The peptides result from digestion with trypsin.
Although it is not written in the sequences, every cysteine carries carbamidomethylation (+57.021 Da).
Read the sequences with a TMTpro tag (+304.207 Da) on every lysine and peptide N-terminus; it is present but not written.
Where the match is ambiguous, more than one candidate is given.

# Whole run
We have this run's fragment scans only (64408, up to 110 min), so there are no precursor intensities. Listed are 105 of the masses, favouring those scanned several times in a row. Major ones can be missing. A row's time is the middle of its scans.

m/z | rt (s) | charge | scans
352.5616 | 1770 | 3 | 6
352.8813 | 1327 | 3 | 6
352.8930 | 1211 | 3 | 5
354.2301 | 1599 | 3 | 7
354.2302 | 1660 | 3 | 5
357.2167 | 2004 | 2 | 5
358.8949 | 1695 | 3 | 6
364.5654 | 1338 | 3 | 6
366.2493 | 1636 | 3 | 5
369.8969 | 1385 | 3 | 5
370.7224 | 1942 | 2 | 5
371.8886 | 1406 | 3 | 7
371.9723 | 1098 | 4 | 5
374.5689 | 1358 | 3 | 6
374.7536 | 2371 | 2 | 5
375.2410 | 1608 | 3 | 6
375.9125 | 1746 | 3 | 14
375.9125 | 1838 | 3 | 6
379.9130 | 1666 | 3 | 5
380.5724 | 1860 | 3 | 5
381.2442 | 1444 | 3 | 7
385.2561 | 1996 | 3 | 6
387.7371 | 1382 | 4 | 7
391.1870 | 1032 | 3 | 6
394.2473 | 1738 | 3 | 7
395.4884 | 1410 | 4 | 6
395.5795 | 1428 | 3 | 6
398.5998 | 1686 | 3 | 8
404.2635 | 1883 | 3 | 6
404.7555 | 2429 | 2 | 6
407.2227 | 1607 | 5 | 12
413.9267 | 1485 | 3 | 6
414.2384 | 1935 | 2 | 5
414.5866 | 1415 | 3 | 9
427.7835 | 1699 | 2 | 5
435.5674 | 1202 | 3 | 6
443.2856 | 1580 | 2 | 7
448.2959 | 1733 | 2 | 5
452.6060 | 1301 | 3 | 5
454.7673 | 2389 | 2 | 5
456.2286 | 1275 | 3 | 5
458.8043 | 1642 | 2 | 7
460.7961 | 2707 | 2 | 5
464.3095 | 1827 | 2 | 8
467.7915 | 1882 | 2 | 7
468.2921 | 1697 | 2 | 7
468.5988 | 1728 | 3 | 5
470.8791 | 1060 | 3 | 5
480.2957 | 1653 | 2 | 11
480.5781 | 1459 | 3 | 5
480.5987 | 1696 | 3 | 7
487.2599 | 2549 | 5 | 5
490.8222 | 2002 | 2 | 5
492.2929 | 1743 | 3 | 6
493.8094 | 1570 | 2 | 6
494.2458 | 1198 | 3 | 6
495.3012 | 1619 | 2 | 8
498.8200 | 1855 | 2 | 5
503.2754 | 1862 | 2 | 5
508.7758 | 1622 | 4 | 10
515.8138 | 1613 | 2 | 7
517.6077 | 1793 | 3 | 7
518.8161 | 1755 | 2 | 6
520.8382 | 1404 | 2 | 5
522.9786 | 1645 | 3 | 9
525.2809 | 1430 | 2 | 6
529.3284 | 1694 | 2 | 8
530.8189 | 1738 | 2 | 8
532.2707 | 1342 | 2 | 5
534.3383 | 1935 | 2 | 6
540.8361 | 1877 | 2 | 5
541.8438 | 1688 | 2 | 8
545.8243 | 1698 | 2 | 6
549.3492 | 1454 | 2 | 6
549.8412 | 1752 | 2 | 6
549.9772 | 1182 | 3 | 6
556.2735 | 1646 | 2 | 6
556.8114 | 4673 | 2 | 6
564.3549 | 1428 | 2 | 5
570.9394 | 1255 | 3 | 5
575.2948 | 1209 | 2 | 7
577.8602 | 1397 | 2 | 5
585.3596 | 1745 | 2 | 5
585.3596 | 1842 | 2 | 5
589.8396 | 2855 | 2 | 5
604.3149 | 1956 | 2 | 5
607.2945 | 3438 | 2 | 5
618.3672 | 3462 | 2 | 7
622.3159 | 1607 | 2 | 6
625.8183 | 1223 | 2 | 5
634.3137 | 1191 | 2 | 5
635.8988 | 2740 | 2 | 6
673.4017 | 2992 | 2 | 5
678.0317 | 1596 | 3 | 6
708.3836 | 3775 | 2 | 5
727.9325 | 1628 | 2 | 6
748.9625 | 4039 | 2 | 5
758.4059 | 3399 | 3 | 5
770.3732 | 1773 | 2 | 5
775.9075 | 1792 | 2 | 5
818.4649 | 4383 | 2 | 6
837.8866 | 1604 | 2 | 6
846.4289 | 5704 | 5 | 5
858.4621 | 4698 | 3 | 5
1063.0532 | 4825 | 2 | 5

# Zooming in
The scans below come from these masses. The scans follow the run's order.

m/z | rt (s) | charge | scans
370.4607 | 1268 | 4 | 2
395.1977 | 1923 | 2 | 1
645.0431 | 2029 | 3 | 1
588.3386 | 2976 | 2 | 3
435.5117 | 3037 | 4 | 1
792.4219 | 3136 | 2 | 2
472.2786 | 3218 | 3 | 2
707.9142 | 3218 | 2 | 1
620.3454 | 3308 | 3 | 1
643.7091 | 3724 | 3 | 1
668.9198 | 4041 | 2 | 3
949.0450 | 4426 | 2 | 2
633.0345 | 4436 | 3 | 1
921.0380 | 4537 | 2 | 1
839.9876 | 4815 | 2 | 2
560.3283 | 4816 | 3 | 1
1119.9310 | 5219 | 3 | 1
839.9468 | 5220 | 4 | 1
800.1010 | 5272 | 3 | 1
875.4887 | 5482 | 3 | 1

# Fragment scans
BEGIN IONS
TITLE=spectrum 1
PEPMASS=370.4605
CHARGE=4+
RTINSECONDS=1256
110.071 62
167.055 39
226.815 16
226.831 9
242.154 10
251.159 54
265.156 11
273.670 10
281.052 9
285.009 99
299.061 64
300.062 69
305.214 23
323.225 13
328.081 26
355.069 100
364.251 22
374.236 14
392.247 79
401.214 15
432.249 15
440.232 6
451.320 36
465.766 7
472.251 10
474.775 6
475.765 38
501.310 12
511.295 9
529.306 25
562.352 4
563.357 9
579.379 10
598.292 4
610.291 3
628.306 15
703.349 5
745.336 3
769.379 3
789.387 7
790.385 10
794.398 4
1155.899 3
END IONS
Leading candidate: unidentified

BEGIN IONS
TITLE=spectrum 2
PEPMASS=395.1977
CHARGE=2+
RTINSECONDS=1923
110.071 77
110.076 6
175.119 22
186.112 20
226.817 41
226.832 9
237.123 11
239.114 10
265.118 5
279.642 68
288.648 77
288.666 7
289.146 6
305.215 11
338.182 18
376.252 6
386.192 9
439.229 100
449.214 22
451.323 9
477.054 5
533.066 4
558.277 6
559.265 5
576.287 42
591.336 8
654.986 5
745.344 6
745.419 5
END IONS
Leading candidate: no peptide assigned

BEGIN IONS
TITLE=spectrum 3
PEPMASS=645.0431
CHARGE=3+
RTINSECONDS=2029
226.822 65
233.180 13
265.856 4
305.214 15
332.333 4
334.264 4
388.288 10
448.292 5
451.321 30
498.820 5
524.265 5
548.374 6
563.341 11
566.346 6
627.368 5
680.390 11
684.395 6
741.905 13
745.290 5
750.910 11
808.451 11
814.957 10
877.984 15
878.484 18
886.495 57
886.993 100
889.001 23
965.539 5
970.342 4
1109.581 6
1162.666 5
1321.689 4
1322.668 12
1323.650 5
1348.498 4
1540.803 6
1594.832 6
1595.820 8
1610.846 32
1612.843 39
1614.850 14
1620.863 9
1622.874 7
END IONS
Leading candidate: SKATEQNDK, very strong
Annotated peaks:
cleaved tag	305.21
b(3)(2+)	448.29
y(1)	451.32
b(4)(2+)	498.82
b(5)(2+)	563.34
y(2)	566.35
b(6)(2+)	627.37
y(3)	680.39
b(7)(2+)	684.40
b(8)(2+)	741.91
y(4)	808.45
y(7)	1109.58

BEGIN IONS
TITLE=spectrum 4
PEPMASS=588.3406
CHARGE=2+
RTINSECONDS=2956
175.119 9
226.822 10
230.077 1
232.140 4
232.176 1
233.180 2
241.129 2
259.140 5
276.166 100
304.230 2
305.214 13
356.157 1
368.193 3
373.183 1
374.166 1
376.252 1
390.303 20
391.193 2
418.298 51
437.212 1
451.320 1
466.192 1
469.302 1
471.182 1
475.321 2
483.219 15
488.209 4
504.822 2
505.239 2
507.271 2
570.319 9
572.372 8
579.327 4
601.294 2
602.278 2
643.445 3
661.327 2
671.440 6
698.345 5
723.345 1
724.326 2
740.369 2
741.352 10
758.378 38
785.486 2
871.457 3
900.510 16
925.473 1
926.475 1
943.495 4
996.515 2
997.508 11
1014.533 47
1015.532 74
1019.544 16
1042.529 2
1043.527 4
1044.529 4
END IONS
Leading candidate: LPGVNDTR, very strong
Annotated peaks:
y(1)	175.12
ND internal	230.08
y(2)-NH3	259.14
y(2)	276.17
cleaved tag	305.21
PGVN internal	368.19
y(3)-H2O	373.18
y(3)-NH3	374.17
a(1)	390.30
y(3)	391.19
b(1)	418.30
PGVND internal	483.22
y(4)-NH3	488.21
y(4)	505.24
b(3)	572.37
precursor-H2O(2+)	579.33
a(4)	643.45
y(6)	661.33
b(4)	671.44
y(7)-H2O	740.37
y(7)-NH3	741.35
y(7)	758.38
b(5)	785.49
b(6)	900.51

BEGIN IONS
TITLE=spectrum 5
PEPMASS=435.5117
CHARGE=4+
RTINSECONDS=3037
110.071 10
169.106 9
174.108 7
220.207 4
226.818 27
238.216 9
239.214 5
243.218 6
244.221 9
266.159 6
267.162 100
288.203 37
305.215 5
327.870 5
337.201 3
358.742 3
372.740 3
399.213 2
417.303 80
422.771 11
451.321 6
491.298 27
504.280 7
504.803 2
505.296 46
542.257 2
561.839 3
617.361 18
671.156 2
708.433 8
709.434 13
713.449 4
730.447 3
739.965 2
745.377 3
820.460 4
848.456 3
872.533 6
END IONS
Leading candidate: SRPVQHILTDIR, strong
Annotated peaks:
imm(H)	110.07
y(2)	288.20
cleaved tag	305.22
b(6)(3+)	337.20
b(4)(2+)	372.74
y(4)	504.28
b(6)(2+)	505.30
b(7)(2+)	561.84
y(5)	617.36
y(6)	730.45
b(5)	872.53

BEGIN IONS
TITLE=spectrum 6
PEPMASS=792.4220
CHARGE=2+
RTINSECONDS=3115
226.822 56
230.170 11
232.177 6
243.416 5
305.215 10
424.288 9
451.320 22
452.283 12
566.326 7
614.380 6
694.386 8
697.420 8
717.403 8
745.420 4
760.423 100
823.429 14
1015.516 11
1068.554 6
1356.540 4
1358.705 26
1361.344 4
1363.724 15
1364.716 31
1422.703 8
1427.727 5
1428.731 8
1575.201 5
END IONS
Leading candidate: FNQEM[+15.9949]YK, very strong
Annotated peaks:
cleaved tag	305.22
a(1)	424.29
y(1)	451.32
b(1)	452.28
b(2)	566.33
y(2)	614.38
b(3)	694.39
y(3)-CH4SO	697.42
precursor-CH4SO(2+)	760.42
b(4)	823.43

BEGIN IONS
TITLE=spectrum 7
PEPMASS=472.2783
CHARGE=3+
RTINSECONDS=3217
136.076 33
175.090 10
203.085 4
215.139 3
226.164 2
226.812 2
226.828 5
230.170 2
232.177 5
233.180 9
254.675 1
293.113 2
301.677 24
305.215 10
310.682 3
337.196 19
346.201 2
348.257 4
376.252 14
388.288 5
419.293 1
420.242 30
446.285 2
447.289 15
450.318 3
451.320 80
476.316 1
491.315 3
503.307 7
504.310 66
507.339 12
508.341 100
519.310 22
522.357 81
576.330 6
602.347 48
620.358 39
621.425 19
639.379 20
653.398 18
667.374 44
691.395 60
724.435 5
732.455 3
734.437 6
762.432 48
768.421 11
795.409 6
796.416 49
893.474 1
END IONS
Leading candidate: DVTAAMAK, very strong
Annotated peaks:
AM-CO internal	175.09
AM internal	203.09
y(1)(2+)	226.16
cleaved tag	305.22
b(1)	420.24
y(1)	451.32
a(2)	491.32
b(2)	519.31
y(2)	522.36
b(3)-H2O	602.35
b(3)	620.36
y(3)	653.40
b(4)	691.40
y(4)	724.44
a(5)	734.44
b(5)	762.43
b(6)	893.47
Apparently also in the isolation window: AAGYELGK [z=3] - b(2) 447.29, b(3) 504.31, y(2) 508.34, y(3) 621.43, b(4) 667.37, b(5) 796.42

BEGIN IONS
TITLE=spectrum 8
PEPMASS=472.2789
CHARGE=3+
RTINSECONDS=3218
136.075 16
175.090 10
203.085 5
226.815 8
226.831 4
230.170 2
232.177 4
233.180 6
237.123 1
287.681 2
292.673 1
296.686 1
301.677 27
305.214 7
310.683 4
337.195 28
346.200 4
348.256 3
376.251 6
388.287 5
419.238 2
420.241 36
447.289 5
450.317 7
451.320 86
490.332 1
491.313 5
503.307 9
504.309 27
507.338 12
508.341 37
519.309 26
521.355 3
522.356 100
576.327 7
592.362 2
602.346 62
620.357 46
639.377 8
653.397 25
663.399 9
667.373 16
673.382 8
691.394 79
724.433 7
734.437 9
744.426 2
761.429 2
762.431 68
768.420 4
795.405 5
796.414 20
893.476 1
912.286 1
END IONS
The same precursor as scan 7 and at about the same time. Shared peaks include scan 7's b(3), b(4), b(5), b(6), y(1), y(2), y(3) and y(4).
Leading candidate: DVTAAMAK, very strong
Annotated peaks:
AM-CO internal	175.09
AM internal	203.09
cleaved tag	305.21
b(1)	420.24
y(1)	451.32
a(2)	491.31
b(2)	519.31
y(2)	522.36
a(3)	592.36
b(3)-H2O	602.35
b(3)	620.36
y(3)	653.40
a(4)	663.40
b(4)-H2O	673.38
b(4)	691.39
y(4)	724.43
a(5)	734.44
b(5)-H2O	744.43
b(5)	762.43
b(6)	893.48

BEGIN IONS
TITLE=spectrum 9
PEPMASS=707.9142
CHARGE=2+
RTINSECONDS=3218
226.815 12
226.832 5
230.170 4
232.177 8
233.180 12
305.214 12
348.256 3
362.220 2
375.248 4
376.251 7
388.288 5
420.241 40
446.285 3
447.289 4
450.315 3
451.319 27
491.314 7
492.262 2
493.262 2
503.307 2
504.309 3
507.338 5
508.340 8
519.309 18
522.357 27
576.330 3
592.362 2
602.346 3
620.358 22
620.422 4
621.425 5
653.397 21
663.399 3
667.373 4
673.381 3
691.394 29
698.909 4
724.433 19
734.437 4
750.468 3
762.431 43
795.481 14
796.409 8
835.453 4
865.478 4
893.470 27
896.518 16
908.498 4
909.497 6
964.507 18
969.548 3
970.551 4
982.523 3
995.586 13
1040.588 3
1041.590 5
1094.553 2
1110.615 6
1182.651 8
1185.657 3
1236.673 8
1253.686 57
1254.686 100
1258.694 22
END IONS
Same neutral mass as scan 7, at another charge and at about the same time. The peaks in common include that scan's b(3), b(4), b(5), b(6), y(1), y(2), y(3) and y(4).
Leading candidate: DVTAAMAK, very strong
Annotated peaks:
cleaved tag	305.21
b(1)	420.24
y(1)	451.32
a(2)	491.31
b(2)	519.31
y(2)	522.36
a(3)	592.36
b(3)-H2O	602.35
b(3)	620.36
y(3)	653.40
a(4)	663.40
b(4)-H2O	673.38
b(4)	691.39
precursor-H2O(2+)	698.91
y(4)	724.43
a(5)	734.44
b(5)	762.43
a(6)	865.48
b(6)	893.47
y(6)	896.52
b(7)	964.51
y(7)	995.59

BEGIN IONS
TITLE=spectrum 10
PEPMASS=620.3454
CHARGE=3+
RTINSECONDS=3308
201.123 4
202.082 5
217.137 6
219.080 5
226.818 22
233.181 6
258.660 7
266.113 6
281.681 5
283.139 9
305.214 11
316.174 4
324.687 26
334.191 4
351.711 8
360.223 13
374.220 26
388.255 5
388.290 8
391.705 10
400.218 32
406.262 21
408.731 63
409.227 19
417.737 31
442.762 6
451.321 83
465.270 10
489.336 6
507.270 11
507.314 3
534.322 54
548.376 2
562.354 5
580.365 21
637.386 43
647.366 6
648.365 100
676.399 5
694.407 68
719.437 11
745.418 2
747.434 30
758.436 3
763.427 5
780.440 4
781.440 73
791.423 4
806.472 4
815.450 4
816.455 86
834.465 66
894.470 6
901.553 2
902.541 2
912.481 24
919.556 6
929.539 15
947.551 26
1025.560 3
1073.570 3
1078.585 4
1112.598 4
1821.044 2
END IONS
Leading candidate: TQNVSLMSGGEK, very strong
Annotated peaks:
SL internal	201.12
SGG internal	202.08
MS internal	219.08
y(2)-H2O(2+)	281.68
cleaved tag	305.21
b(1)	406.26
y(1)	451.32
b(2)	534.32
y(2)-H2O	562.35
y(2)	580.37
y(3)	637.39
b(3)	648.37
y(4)-H2O	676.40
y(4)	694.41
a(4)	719.44
b(4)	747.43
y(5)-H2O	763.43
y(5)	781.44
a(5)	806.47
b(5)-H2O	816.46
b(5)	834.47
y(6)-H2O	894.47
y(6)	912.48
a(6)	919.56
b(6)-H2O	929.54
b(6)	947.55
y(7)	1025.56
b(7)	1078.59
y(8)	1112.60

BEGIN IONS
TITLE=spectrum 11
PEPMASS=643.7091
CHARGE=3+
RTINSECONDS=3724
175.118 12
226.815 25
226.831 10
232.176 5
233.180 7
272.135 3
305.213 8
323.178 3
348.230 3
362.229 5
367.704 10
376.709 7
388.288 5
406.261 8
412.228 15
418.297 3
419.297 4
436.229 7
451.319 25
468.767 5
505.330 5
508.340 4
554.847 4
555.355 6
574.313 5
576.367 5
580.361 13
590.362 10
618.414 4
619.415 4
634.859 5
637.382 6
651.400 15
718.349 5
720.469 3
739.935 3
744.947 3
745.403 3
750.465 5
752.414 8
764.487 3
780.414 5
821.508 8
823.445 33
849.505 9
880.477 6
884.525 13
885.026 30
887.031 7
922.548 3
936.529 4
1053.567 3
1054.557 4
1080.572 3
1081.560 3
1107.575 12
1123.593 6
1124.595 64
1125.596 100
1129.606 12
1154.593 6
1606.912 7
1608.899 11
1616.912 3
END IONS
Leading candidate: TTSSAAIATGLAQ[+0.9840]K, very strong
Annotated peaks:
cleaved tag	305.21
b(1)	406.26
y(1)	451.32
y(2)	580.36
y(3)	651.40
b(5)	752.41
y(4)	764.49
y(5)	821.51
b(6)	823.45
y(6)	922.55
b(7)	936.53

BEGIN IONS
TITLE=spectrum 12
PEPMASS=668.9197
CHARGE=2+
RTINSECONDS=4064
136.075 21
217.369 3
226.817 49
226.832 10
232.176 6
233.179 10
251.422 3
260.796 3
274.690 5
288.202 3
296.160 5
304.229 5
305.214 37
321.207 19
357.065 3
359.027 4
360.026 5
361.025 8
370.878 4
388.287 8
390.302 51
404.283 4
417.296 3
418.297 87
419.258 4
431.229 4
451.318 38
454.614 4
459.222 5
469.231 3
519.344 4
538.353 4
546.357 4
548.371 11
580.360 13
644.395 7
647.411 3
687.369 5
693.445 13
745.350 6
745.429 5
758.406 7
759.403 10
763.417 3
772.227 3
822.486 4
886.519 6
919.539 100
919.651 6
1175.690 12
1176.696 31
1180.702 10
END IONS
Leading candidate: no peptide assigned

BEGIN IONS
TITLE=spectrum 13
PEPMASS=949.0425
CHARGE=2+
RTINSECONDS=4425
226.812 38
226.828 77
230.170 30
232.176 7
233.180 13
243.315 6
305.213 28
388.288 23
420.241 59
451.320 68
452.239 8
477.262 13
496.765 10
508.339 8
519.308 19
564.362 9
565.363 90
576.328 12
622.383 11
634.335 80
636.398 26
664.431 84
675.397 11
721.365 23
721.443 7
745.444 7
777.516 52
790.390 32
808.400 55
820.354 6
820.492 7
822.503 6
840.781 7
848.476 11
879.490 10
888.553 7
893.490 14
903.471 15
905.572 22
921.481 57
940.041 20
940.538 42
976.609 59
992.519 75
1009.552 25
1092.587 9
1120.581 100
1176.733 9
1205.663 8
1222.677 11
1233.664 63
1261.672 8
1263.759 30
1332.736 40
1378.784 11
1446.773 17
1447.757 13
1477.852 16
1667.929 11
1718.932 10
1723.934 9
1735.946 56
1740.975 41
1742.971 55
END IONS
Leading candidate: DVDSSIAQIVNK, strong
Annotated peaks:
cleaved tag	305.21
b(1)	420.24
y(1)	451.32
b(2)	519.31
y(2)	565.36
b(3)	634.34
y(3)	664.43
b(4)	721.37
y(4)	777.52
b(5)-H2O	790.39
b(5)	808.40
y(5)-NH3	888.55
a(6)	893.49
b(6)-H2O	903.47
y(5)	905.57
b(6)	921.48
precursor-H2O(2+)	940.04
precursor-NH3(2+)	940.54
y(6)	976.61
b(7)	992.52
a(8)	1092.59
b(8)	1120.58
y(8)	1176.73
a(9)	1205.66
b(9)	1233.66
y(9)	1263.76
b(10)	1332.74
y(10)	1378.78
b(11)	1446.77
y(11)	1477.85

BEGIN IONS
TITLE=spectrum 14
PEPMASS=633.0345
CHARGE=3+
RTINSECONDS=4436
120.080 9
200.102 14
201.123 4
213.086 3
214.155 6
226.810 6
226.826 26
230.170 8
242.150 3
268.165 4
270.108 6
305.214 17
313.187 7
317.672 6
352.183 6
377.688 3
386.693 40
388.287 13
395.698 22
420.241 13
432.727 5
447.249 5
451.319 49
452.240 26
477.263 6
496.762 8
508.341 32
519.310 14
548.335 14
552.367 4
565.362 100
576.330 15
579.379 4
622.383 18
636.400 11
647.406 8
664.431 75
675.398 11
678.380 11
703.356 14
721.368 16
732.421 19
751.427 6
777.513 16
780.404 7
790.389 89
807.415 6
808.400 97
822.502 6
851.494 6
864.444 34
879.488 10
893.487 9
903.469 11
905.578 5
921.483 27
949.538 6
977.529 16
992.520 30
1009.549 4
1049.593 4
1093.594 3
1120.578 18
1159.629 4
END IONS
The same neutral mass as scan 13, at another charge and at about the same time. The peaks in common include scan 13's b(6), b(7), b(8), y(1), y(2), y(3), y(4) and y(5).
Leading candidate: DVDSSIAQIVNK, very strong
Annotated peaks:
AQ internal	200.10
SI internal	201.12
QI-CO internal	214.16
QI internal	242.15
cleaved tag	305.21
IAQ internal	313.19
b(1)	420.24
y(1)	451.32
b(2)	519.31
y(2)-NH3	548.34
y(2)	565.36
y(3)-NH3	647.41
y(3)	664.43
b(4)-H2O	703.36
b(4)	721.37
y(4)	777.51
a(5)	780.40
b(5)-H2O	790.39
b(5)	808.40
a(6)	893.49
b(6)-H2O	903.47
y(5)	905.58
b(6)	921.48
b(7)	992.52
b(8)	1120.58

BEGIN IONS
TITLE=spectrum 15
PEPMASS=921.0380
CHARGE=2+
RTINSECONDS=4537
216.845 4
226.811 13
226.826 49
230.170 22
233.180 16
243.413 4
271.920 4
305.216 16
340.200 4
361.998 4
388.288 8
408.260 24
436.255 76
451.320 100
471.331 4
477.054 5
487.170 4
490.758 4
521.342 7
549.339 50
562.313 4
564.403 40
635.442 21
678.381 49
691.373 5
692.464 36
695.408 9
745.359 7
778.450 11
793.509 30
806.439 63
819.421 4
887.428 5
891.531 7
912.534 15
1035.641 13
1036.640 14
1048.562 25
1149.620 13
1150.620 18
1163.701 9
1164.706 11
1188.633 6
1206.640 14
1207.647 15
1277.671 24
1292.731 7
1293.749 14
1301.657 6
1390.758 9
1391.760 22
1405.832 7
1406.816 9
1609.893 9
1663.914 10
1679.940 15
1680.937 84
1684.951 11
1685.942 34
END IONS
Leading candidate: MIEQIETGAIK, very strong
Annotated peaks:
cleaved tag	305.22
a(1)	408.26
b(1)	436.26
y(1)	451.32
a(2)	521.34
b(2)	549.34
y(2)	564.40
y(3)	635.44
b(3)	678.38
y(4)	692.46
a(4)	778.45
y(5)	793.51
b(4)	806.44
precursor-NH3(2+)	912.53
y(7)	1035.64
y(7) isotope	1036.64
b(6)	1048.56
b(7)	1149.62
b(7) isotope	1150.62
y(8)	1163.70
y(8) isotope	1164.71
b(8)-H2O	1188.63
b(8)	1206.64
b(8) isotope	1207.65
b(9)	1277.67
y(9)	1292.73
b(10)	1390.76
y(10)	1405.83

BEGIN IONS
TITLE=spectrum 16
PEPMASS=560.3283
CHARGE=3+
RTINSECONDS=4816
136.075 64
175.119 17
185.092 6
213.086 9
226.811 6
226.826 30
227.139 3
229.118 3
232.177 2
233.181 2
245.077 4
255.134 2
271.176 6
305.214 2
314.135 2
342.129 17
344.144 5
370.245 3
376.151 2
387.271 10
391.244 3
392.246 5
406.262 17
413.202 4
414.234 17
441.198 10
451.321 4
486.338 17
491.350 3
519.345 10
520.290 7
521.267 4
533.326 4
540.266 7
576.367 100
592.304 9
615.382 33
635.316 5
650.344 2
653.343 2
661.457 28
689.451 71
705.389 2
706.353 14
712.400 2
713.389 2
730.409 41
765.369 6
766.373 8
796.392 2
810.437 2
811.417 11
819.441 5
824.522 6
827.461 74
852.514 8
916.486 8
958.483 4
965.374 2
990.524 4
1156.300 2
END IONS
Leading candidate: TLGLYPDEVVLR, very strong
Annotated peaks:
imm(Y)	136.08
y(1)	175.12
PD-CO internal	185.09
PD internal	213.09
EV internal	229.12
DE internal	245.08
y(2)-NH3	271.18
cleaved tag	305.21
PDE internal	342.13
DEV internal	344.14
y(3)-NH3	370.25
YPD internal	376.15
y(3)	387.27
b(1)	406.26
y(7)(2+)	414.23
PDEV internal	441.20
y(4)	486.34
a(2)	491.35
b(2)	519.35
PDEVV internal	540.27
b(3)	576.37
y(5)	615.38
a(4)	661.46
b(4)	689.45
y(6)-H2O	712.40
y(6)-NH3	713.39
y(6)	730.41
y(7)-NH3	810.44
a(5)	824.52
y(7)	827.46
b(5)	852.51
y(8)	990.52
Apparently also in the isolation window: SMQDPIADMLTR [z=3] - y(4) 520.29, y(5) 635.32, y(6) 706.35, b(4) 766.37, y(7) 819.44, y(8) 916.49

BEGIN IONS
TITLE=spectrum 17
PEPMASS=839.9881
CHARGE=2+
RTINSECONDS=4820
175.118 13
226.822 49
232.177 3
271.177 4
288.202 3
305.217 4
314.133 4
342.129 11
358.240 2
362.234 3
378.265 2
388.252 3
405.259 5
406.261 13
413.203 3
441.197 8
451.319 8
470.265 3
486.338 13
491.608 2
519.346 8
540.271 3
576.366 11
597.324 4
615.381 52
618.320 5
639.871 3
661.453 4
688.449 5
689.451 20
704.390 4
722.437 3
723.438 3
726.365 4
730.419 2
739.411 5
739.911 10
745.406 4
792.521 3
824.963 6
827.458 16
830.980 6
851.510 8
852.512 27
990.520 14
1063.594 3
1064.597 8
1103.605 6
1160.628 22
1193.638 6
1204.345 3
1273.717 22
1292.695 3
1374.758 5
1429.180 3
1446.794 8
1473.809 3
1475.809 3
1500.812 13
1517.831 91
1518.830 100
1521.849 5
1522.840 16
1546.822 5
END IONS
The same neutral mass as scan 16, in a different charge state and at about the same time. Recurring here: scan 16's b(3), b(4), b(5), y(1), y(4), y(5), y(7) and y(8).
Leading candidate: TLGLYPDEVVLR, very strong
Annotated peaks:
y(1)	175.12
y(2)-NH3	271.18
y(2)	288.20
PDE internal	342.13
a(1)	378.27
b(1)	406.26
PDEV internal	441.20
y(4)	486.34
b(2)	519.35
b(3)	576.37
y(5)	615.38
a(4)	661.45
b(4)	689.45
y(7)	827.46
precursor-H2O(2+)	830.98
b(5)	852.51
y(8)	990.52
b(7)	1064.60
y(9)	1103.61
y(10)	1160.63
b(8)	1193.64
y(11)	1273.72
b(9)	1292.70

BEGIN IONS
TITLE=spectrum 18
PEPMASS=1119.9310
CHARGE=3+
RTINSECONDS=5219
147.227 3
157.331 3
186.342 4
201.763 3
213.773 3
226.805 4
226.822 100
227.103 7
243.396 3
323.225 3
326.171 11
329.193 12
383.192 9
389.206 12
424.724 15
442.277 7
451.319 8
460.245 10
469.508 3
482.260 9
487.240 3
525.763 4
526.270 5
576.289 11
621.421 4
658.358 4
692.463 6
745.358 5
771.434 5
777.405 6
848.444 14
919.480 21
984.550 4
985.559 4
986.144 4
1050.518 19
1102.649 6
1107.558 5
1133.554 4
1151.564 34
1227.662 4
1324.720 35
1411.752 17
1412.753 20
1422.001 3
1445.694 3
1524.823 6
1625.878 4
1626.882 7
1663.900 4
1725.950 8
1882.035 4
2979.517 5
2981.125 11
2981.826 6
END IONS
Leading candidate: SAENAAAMTPEVGVVTLSPGSVNVLSELPGR picked at isotope +1, very strong
Annotated peaks:
PEV internal	326.17
y(3)	329.19
PEVG internal	383.19
y(4)	442.28
PEVGV internal	482.26
y(6)	658.36
y(7)	771.43
b(5)	777.41
b(6)	848.44
b(7)	919.48
y(9)	984.55
y(9) isotope	985.56
b(8)	1050.52
b(9)-H2O	1133.55
b(9)	1151.56
y(12)	1227.66
y(13)	1324.72
y(14)	1411.75
y(14) isotope	1412.75
y(15)	1524.82
y(16)	1625.88
y(16) isotope	1626.88

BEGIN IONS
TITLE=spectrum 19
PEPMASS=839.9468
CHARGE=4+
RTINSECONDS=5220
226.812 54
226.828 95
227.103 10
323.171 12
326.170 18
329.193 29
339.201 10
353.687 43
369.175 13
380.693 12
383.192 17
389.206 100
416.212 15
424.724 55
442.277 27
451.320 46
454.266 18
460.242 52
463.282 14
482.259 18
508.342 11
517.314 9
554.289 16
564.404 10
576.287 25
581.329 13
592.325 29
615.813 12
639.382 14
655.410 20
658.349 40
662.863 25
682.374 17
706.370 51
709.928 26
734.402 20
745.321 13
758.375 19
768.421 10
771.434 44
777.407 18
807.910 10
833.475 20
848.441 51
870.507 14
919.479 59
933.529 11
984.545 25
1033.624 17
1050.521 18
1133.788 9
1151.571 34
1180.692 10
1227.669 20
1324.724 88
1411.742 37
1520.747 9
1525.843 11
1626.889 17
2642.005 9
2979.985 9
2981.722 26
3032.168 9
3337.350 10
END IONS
Leading candidate: SAENAAAMTPEVGVVTLSPGSVNVLSELPGR, very strong
Annotated peaks:
PEV internal	326.17
y(3)	329.19
PEVG internal	383.19
y(4)	442.28
b(2)	463.28
PEVGV internal	482.26
y(5)-NH3	554.29
PEVGVV internal	581.33
b(3)	592.33
y(6)	658.35
y(13)(2+)	662.86
b(4)	706.37
y(7)	771.43
b(5)	777.41
b(6)	848.44
y(8)	870.51
b(7)	919.48
y(9)	984.55
b(8)	1050.52
b(9)	1151.57
y(12)	1227.67
y(13)	1324.72
y(14)	1411.74

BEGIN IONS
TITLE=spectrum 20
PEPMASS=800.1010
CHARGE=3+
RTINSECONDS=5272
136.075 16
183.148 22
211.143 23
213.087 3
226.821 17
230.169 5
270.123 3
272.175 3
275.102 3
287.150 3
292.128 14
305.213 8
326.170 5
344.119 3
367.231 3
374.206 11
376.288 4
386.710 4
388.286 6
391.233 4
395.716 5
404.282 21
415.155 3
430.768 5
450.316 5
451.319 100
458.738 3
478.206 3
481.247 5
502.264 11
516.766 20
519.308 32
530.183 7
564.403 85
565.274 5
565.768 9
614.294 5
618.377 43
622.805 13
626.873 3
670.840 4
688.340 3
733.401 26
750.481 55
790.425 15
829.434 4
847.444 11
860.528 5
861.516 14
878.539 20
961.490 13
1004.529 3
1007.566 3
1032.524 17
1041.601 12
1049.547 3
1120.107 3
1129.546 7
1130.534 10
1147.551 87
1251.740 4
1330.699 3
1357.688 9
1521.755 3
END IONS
Leading candidate: VDVN[+0.9840]GGNADPLYQWLK, very strong
Annotated peaks:
imm(Y)	136.08
PL-CO internal	183.15
PL internal	211.14
DP internal	213.09
YQ internal	292.13
cleaved tag	305.21
DPL internal	326.17
N[+0.9840]GGN internal	344.12
y(3)-NH3(2+)	367.23
PLY internal	374.21
a(1)	376.29
b(1)	404.28
y(1)	451.32
YQW internal	478.21
PLYQ internal	502.26
b(2)	519.31
y(2)	564.40
b(3)	618.38
PLYQW internal	688.34
b(4)	733.40
y(3)	750.48
b(5)	790.43
b(6)-H2O	829.43
b(6)	847.44
y(4)-H2O	860.53
y(4)-NH3	861.52
y(4)	878.54
b(7)	961.49
a(8)	1004.53
b(8)	1032.52
y(5)	1041.60
b(9)-H2O	1129.55
b(9)-NH3	1130.53
b(9)	1147.55
y(7)	1251.74
b(11)	1357.69

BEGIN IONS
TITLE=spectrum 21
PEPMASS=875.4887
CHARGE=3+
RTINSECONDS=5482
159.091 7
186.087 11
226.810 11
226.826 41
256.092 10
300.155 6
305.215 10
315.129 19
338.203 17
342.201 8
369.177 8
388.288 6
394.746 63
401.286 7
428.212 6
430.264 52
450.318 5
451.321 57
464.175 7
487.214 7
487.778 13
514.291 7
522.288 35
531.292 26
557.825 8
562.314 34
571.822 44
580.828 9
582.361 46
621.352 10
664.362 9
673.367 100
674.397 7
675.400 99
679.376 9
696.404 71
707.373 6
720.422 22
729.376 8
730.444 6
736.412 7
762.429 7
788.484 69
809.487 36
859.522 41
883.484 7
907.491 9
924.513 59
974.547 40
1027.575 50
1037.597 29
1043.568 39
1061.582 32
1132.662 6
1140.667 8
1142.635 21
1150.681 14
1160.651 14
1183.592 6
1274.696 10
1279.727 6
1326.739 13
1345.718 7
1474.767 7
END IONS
Leading candidate: GAELLADSVNAELLDLNMK, very strong
Annotated peaks:
NA internal	186.09
LAD internal	300.16
cleaved tag	305.22
NAE internal	315.13
LLD internal	342.20
NAEL internal	428.21
y(1)	451.32
b(3)	562.31
y(2)	582.36
b(4)	675.40
y(3)-NH3	679.38
y(3)	696.40
b(5)	788.48
y(4)	809.49
b(6)	859.52
y(5)-NH3	907.49
y(5)	924.51
b(7)	974.55
y(6)	1037.60
b(8)-H2O	1043.57
b(8)	1061.58
y(7)-H2O	1132.66
b(9)-H2O	1142.64
y(7)	1150.68
b(9)	1160.65
b(10)	1274.70
y(8)	1279.73
b(11)	1345.72
b(12)	1474.77

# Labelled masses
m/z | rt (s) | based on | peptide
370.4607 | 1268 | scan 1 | unlabelled
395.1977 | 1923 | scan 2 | unlabelled
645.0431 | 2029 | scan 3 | SKATEQNDK
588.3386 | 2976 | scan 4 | LPGVNDTR
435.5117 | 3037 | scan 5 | SRPVQHILTDIR
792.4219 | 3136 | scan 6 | FNQEM[+15.9949]YK
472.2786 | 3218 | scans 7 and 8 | DVTAAMAK
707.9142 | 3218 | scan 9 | DVTAAMAK
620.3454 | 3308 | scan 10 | TQNVSLMSGGEK
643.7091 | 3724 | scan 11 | TTSSAAIATGLAQ[+0.9840]K
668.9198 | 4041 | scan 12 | unlabelled
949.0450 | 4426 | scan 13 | DVDSSIAQIVNK
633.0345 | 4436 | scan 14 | DVDSSIAQIVNK
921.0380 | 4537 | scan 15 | MIEQIETGAIK
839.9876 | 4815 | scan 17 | TLGLYPDEVVLR
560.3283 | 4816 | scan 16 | TLGLYPDEVVLR
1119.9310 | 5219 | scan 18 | SAENAAAMTPEVGVVTLSPGSVNVLSELPGR picked at isotope +1
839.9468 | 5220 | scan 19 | SAENAAAMTPEVGVVTLSPGSVNVLSELPGR
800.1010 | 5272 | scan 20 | VDVN[+0.9840]GGNADPLYQWLK
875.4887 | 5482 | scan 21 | GAELLADSVNAELLDLNMK